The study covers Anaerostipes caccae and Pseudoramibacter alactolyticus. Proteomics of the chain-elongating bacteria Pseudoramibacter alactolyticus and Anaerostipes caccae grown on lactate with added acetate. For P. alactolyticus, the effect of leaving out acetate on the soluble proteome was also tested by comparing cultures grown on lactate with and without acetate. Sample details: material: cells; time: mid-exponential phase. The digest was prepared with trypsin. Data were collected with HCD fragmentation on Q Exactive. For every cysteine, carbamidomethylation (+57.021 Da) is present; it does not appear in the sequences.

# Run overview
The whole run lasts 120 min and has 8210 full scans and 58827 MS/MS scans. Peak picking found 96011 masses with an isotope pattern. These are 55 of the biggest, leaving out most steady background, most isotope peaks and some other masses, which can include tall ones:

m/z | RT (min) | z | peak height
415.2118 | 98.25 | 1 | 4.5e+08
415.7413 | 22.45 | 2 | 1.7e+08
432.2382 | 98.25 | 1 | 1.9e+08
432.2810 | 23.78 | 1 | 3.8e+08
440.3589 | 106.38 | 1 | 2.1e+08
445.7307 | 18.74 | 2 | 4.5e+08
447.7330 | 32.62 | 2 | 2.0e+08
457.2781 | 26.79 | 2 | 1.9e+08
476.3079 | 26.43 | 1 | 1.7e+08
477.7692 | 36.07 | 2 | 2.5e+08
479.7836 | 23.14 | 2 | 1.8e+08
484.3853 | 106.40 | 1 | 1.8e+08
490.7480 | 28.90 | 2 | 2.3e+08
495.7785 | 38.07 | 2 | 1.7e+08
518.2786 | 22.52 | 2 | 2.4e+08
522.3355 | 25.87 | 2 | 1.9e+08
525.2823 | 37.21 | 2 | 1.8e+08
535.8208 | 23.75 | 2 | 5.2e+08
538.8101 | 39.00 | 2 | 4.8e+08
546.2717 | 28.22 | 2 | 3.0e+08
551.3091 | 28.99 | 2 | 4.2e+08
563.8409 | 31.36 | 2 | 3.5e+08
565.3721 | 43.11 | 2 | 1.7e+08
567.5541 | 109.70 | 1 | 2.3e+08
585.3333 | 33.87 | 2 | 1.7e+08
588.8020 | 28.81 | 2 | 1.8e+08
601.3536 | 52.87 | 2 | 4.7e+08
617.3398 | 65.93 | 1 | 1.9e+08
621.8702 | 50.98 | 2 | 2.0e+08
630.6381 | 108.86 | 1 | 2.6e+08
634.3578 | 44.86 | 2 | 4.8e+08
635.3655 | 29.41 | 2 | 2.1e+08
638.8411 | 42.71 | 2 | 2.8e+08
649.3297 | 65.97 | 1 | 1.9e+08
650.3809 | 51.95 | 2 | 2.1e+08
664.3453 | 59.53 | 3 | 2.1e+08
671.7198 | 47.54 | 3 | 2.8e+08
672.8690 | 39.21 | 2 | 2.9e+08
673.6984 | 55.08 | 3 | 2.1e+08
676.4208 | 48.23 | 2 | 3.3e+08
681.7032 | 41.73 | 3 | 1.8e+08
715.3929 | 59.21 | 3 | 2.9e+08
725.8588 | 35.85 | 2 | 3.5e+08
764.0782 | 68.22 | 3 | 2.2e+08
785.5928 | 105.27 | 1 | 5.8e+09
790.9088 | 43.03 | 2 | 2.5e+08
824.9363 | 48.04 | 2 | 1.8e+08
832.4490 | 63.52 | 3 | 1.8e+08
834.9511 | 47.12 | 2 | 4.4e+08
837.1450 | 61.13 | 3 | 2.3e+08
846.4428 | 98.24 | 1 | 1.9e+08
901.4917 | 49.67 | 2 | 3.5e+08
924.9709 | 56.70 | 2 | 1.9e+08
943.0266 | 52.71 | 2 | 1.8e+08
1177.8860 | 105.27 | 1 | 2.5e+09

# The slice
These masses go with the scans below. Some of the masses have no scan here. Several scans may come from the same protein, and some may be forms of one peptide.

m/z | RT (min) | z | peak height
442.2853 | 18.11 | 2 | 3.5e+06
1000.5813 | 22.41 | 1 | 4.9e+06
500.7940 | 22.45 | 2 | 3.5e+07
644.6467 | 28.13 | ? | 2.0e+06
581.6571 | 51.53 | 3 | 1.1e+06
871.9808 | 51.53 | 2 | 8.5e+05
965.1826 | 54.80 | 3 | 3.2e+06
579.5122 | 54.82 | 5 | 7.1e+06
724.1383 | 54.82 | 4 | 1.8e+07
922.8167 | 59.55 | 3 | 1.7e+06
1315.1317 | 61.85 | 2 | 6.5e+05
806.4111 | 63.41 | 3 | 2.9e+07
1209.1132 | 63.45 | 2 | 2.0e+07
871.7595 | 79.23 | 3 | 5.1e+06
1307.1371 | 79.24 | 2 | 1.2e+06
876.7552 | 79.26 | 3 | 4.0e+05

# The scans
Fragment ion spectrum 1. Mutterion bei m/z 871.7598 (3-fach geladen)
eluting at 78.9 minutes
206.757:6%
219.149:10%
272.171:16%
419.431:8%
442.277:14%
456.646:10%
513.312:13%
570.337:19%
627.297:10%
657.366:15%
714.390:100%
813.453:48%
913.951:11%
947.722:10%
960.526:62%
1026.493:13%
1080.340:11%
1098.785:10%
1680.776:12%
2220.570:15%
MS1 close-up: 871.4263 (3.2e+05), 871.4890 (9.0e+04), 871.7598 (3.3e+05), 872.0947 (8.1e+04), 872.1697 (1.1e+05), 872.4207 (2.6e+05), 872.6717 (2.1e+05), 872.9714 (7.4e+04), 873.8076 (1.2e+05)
Peak labels:
y2	272.171
y4	442.277
y5	513.312
y6	570.337
b6-H2O	627.297
y7	657.366
y8	714.390
y9	813.453
y10	960.526
Candidates, best first:
1. SVTIDELMEDGYEAVFVGSGAGLPR isolated at M+1, 90%
Protein: Glutamate synthase (NADPH), homotetrameric (gltA, B0MGB5, Anaerostipes caccae)

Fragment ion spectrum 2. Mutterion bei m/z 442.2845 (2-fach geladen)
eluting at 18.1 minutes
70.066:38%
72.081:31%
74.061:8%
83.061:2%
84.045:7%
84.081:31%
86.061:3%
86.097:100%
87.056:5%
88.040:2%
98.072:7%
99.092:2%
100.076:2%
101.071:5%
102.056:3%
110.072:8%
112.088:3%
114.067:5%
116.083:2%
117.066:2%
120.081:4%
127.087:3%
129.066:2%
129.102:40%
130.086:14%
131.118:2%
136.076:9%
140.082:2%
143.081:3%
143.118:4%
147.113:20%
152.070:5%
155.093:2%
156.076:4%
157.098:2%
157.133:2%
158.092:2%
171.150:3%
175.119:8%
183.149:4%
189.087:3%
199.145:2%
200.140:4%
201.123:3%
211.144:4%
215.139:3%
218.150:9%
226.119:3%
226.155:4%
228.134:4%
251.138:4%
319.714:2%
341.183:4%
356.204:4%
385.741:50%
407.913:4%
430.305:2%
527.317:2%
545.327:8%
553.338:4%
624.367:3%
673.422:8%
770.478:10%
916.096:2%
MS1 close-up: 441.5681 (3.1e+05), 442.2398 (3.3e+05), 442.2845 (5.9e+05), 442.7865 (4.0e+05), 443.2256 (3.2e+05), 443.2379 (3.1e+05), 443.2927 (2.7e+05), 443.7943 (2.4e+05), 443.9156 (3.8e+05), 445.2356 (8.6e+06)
Peak labels:
Imm-P	70.066
Imm-V	72.081
Imm-K-NH3	84.081
Imm-L/I	86.097
Imm-D	88.040
y1-H2O	129.102
y1-NH3	130.086
y1	147.113
a2	183.149
y2-H2O	200.140
y2-NH3	201.123
b2	211.144
y2	218.150
int PK	226.155
int PKD	341.183
y7++	385.741
y4	430.305
y5-H2O	527.317
y5	545.327
int PKDLV	553.338
int PKDLVA	624.367
y6	673.422
y7	770.478
Candidates, best first:
1. LPKDLVAK, 95%
Protein: Glutamate synthase (NADPH), homotetrameric (gltA, B0MGB5, Anaerostipes caccae)

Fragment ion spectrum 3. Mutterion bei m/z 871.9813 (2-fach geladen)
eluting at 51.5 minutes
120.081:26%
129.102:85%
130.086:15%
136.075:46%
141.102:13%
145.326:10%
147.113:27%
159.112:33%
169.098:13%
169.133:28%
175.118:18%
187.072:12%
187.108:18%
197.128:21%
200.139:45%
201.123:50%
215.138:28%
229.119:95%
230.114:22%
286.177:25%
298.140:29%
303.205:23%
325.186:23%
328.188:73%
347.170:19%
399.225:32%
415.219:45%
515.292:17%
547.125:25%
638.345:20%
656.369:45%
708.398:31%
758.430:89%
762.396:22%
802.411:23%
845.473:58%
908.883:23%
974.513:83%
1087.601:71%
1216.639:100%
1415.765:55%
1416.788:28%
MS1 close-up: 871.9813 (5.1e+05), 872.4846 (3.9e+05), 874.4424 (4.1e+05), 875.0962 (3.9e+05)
Peak labels:
y1-H2O	129.102
y1-NH3	130.086
y1	147.113
int SV-CO	159.112
int SV-H2O	169.098
int SV	187.108
int AK	200.139
a2	201.123
b2	229.119
y3-NH3	286.177
y3	303.205
b3	328.188
b4	399.225
b6-H2O	638.345
b6	656.369
y13++	708.398
y7	758.430
y8	845.473
y9	974.513
y10	1087.601
y11	1216.639
y13	1415.765
Candidates, best first:
1. DLVAKEIESVENLGVK, 99%
Protein: Glutamate synthase (NADPH), homotetrameric (gltA, B0MGB5, Anaerostipes caccae)

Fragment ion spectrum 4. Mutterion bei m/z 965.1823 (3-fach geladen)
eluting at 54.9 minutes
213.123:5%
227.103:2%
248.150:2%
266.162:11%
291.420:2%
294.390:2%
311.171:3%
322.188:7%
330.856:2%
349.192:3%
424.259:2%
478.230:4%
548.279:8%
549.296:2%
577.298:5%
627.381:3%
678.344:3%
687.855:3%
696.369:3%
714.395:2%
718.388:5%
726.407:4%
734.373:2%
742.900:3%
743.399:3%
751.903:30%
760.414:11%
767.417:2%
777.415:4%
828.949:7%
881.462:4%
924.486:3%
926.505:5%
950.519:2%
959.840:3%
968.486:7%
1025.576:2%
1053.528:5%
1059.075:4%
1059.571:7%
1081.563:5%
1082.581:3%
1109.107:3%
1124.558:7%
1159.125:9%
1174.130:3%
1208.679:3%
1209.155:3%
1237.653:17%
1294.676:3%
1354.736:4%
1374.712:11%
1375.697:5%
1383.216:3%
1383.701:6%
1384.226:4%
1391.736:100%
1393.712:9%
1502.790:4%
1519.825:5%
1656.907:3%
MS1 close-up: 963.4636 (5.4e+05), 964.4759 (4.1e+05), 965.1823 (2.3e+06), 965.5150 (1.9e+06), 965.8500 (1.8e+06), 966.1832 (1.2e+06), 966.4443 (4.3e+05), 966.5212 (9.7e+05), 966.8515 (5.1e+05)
Peak labels:
int PE	227.103
int HK	266.162
int PGGV	311.171
y2	322.188
b3	349.192
int PGGVL	424.259
b4	478.230
y4	548.279
b5	577.298
b6	678.344
b12++	687.855
y13++	696.369
y6	718.388
b13-H2O++	742.900
b13-NH3++	743.399
b13++	751.903
y14++	760.414
b7	777.415
b15++	828.949
y7	881.462
b8	924.486
y8	968.486
b9	1053.528
y19++	1059.075
y19++ 13C	1059.571
y9	1081.563
b10	1124.558
y21++	1159.125
b11	1237.653
y12	1294.676
b12	1374.712
y25++	1383.216
y13	1391.736
b13	1502.790
y14	1519.825
b15	1656.907
Candidates, best first:
1. KGYEVTVFEALHKPGGVLSYGIPEFR, 99%
Protein: Glutamate synthase (NADPH), homotetrameric (gltA, B0MGB5, Anaerostipes caccae)

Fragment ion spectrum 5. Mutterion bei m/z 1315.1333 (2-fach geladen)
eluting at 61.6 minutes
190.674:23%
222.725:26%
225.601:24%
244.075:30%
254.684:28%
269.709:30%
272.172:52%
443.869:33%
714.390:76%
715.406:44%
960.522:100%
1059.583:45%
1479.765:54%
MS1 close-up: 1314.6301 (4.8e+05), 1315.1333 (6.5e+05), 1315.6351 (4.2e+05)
Peak labels:
y2	272.172
y8	714.390
y10	960.522
y11	1059.583
y15	1479.765
Candidates, best first:
1. SVTIDELM(+15.99)EDGYEAVFVGSGAGLPR isolated at M+1, 60%
2. another sequence or form, 40%
Protein: Glutamate synthase (NADPH), homotetrameric (gltA, B0MGB5, Anaerostipes caccae), if the peptide is right

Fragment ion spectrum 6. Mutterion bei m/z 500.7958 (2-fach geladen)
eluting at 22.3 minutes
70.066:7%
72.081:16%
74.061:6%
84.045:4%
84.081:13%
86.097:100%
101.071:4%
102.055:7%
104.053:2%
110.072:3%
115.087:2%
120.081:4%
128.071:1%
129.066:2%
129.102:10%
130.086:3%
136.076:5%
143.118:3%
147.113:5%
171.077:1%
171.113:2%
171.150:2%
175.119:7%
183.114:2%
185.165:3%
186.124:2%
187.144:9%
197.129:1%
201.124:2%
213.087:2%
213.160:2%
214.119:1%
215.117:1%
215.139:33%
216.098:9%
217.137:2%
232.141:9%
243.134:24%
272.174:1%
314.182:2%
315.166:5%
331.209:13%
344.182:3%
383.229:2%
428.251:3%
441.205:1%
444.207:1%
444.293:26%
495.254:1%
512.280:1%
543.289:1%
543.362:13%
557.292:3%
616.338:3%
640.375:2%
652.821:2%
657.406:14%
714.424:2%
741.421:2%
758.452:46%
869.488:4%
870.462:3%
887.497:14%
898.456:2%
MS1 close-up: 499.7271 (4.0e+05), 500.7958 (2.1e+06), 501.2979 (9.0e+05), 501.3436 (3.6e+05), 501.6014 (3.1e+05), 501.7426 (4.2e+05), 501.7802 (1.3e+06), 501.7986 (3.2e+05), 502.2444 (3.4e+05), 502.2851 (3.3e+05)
Peak labels:
Imm-V	72.081
Imm-T	74.061
Imm-E-H2O	84.045
Imm-L/I	86.097
Imm-E	102.055
y1	175.119
int VI-CO	185.165
int NV-CO	186.124
int VI	213.160
int NV	214.119
y2-NH3	215.117
a2	215.139
int TN	216.098
y2	232.141
b2	243.134
y3-NH3	314.182
int TNV	315.166
y3	331.209
b3	344.182
int TNVI	428.251
int ETNV	444.207
y4	444.293
y5	543.362
b5	557.292
y6-NH3	640.375
y6	657.406
y7-NH3	741.421
y7	758.452
y8-H2O	869.488
y8-NH3	870.462
y8	887.497
Candidates, best first:
1. IETNVIVGR, 99%
Protein: Glutamate synthase (NADPH), homotetrameric (gltA, B0MGB5, Anaerostipes caccae)

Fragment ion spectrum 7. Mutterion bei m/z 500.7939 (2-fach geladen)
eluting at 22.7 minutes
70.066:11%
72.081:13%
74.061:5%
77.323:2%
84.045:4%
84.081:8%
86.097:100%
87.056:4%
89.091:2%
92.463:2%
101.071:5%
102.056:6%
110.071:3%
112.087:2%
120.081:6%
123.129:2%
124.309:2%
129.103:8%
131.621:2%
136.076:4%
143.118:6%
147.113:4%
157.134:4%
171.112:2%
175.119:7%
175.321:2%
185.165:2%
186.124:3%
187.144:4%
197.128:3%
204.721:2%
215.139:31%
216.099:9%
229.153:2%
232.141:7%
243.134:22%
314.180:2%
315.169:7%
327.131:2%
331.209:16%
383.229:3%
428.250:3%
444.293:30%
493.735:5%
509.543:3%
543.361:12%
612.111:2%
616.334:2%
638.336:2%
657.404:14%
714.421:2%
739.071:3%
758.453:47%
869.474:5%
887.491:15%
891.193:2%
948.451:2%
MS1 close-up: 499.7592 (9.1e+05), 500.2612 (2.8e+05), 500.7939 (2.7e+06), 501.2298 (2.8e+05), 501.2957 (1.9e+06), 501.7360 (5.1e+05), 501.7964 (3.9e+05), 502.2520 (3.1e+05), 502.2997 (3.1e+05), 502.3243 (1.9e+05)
Same precursor as scan 6 and at about the same time. Recurring here: scan 6's y1, y2, y3, y4, y5, y6, y7 and y8.
Peak labels:
Imm-V	72.081
Imm-T	74.061
Imm-E-H2O	84.045
Imm-L/I	86.097
Imm-N	87.056
Imm-E	102.056
Imm-R-NH3	112.087
y1	175.119
a2	215.139
int TN	216.099
y2	232.141
b2	243.134
y3-NH3	314.180
int TNV	315.169
y3	331.209
int TNVI	428.250
y4	444.293
y5	543.361
y6	657.404
y7	758.453
y8	887.491
Candidates, best first:
1. IETNVIVGR, 99%
Protein: Glutamate synthase (NADPH), homotetrameric (gltA, B0MGB5, Anaerostipes caccae)

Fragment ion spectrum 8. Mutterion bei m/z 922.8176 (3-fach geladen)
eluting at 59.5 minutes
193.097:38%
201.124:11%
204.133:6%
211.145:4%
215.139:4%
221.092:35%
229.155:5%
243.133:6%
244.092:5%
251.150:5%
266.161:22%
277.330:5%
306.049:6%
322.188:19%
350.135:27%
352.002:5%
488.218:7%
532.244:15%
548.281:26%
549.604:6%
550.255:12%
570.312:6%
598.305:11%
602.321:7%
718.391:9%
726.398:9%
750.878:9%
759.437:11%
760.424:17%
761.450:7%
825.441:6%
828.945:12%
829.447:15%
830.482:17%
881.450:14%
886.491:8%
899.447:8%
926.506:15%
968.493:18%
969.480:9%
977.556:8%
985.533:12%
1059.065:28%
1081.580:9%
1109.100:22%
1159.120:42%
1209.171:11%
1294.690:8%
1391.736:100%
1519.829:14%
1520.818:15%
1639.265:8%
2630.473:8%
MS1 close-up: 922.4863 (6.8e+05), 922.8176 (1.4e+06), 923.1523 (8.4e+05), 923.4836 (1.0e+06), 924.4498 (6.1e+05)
Peak labels:
a2	193.097
int VT	201.124
int IP	211.145
b2	221.092
int LH	251.150
int HK	266.161
y2	322.188
b3	350.135
b5-H2O	532.244
y4	548.281
b5	550.255
y6	718.391
y14++	760.424
y15++	828.945
y15++ 13C	829.447
y7	881.450
y8	968.493
y18++	985.533
y19++	1059.065
y9	1081.580
y21++	1159.120
y12	1294.690
y13	1391.736
y14	1519.829
Candidates, best first:
1. GYEVTVFEALHKPGGVLSYGIPEFR isolated at M+1, 99%
Protein: Glutamate synthase (NADPH), homotetrameric (gltA, B0MGB5, Anaerostipes caccae)

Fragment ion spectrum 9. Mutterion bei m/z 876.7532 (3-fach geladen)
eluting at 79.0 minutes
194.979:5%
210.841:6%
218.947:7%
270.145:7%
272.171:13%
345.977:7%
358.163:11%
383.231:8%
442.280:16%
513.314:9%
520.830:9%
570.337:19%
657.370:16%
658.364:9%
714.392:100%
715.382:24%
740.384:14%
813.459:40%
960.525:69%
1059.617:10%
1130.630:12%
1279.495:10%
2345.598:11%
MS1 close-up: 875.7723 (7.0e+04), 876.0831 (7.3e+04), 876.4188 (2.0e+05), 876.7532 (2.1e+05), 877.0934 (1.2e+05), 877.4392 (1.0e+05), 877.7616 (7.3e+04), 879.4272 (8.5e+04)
Peak labels:
b3-H2O	270.145
y2	272.171
int IDE	358.163
b4-H2O	383.231
y4	442.280
y5	513.314
y6	570.337
y7	657.370
y8	714.392
y15++	740.384
y9	813.459
y10	960.525
y12	1130.630
Candidates, best first:
1. SVTIDELM(+15.99)EDGYEAVFVGSGAGLPR, 90%
Protein: Glutamate synthase (NADPH), homotetrameric (gltA, B0MGB5, Anaerostipes caccae)

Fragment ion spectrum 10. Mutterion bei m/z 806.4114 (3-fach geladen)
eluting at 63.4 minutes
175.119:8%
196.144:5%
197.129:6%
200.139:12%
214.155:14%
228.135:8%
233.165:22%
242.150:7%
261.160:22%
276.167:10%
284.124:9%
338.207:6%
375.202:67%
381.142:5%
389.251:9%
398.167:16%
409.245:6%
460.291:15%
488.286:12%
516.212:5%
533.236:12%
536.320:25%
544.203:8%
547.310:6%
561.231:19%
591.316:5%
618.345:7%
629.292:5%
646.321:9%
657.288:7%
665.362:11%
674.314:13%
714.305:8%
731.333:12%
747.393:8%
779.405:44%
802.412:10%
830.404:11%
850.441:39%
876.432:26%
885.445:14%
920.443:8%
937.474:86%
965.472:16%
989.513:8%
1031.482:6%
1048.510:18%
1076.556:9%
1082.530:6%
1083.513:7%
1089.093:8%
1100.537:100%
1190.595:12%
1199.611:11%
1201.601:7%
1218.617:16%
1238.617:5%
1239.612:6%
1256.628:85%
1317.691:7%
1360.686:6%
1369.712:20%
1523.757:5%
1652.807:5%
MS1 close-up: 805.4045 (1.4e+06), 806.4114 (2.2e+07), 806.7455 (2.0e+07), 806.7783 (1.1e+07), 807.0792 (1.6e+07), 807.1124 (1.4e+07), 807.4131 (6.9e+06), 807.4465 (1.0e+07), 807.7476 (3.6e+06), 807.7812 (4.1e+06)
Peak labels:
y1	175.119
int LN-CO	200.139
int LN	228.135
a2	233.165
b2	261.160
y2	276.167
int PGE	284.124
b3	375.202
y3	389.251
int PGEN	398.167
a4	460.291
b4	488.286
y4	536.320
int PGENY	561.231
y5	665.362
int PGENYL	674.314
y6	779.405
y7	850.441
b8	885.445
y8-NH3	920.443
y8	937.474
y17++	965.472
b9-NH3	1031.482
b9	1048.510
y9-H2O	1082.530
y9-NH3	1083.513
y9	1100.537
y10	1199.611
b11	1218.617
y11-H2O	1238.617
y11-NH3	1239.612
y11	1256.628
b12	1317.691
y12	1369.712
Candidates, best first:
1. FLNIPGENYLGVYSANEFLTR, 99%
Protein: Glutamate synthase (NADPH), homotetrameric (gltA, B0MGB5, Anaerostipes caccae)

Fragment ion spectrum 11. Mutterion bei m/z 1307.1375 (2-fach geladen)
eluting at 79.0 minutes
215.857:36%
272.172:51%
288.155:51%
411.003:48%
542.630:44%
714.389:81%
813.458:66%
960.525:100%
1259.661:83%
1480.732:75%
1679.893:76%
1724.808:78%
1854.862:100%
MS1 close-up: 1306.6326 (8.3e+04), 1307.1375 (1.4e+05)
Peak labels:
y2	272.172
b3	288.155
y8	714.389
y9	813.458
y10	960.525
y18	1854.862
Candidates, best first:
1. SVTIDELMEDGYEAVFVGSGAGLPR isolated at M+1, 90%
Protein: Glutamate synthase (NADPH), homotetrameric (gltA, B0MGB5, Anaerostipes caccae)

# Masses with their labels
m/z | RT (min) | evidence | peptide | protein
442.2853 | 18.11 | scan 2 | LPKDLVAK | gltA
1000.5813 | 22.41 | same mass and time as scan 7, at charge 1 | IETNVIVGR | gltA
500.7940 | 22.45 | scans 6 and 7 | IETNVIVGR | gltA
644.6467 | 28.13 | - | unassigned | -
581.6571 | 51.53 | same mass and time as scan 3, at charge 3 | DLVAKEIESVENLGVK | gltA
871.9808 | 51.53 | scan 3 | DLVAKEIESVENLGVK | gltA
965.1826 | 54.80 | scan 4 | KGYEVTVFEALHKPGGVLSYGIPEFR | gltA
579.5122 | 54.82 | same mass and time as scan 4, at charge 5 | KGYEVTVFEALHKPGGVLSYGIPEFR | gltA
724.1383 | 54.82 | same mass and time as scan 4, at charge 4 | KGYEVTVFEALHKPGGVLSYGIPEFR | gltA
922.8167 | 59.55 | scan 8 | GYEVTVFEALHKPGGVLSYGIPEFR isolated at M+1 | gltA
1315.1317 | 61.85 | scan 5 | SVTIDELM(+15.99)EDGYEAVFVGSGAGLPR isolated at M+1 (uncertain) | gltA, if the peptide is right
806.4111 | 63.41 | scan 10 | FLNIPGENYLGVYSANEFLTR | gltA
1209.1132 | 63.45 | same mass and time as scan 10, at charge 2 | FLNIPGENYLGVYSANEFLTR | gltA
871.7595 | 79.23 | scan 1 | SVTIDELMEDGYEAVFVGSGAGLPR isolated at M+1 | gltA
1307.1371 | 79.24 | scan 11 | SVTIDELMEDGYEAVFVGSGAGLPR isolated at M+1 | gltA
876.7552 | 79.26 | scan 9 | SVTIDELM(+15.99)EDGYEAVFVGSGAGLPR | gltA

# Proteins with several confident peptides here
- Scans 1, 2, 3, 4, 6, 7, 8, 9, 10 and 11: 7 peptides of Glutamate synthase (NADPH), homotetrameric (gltA, B0MGB5, Anaerostipes caccae). These scans cover residues 162-261 of its 462 residues. Scan 5 may belong here too.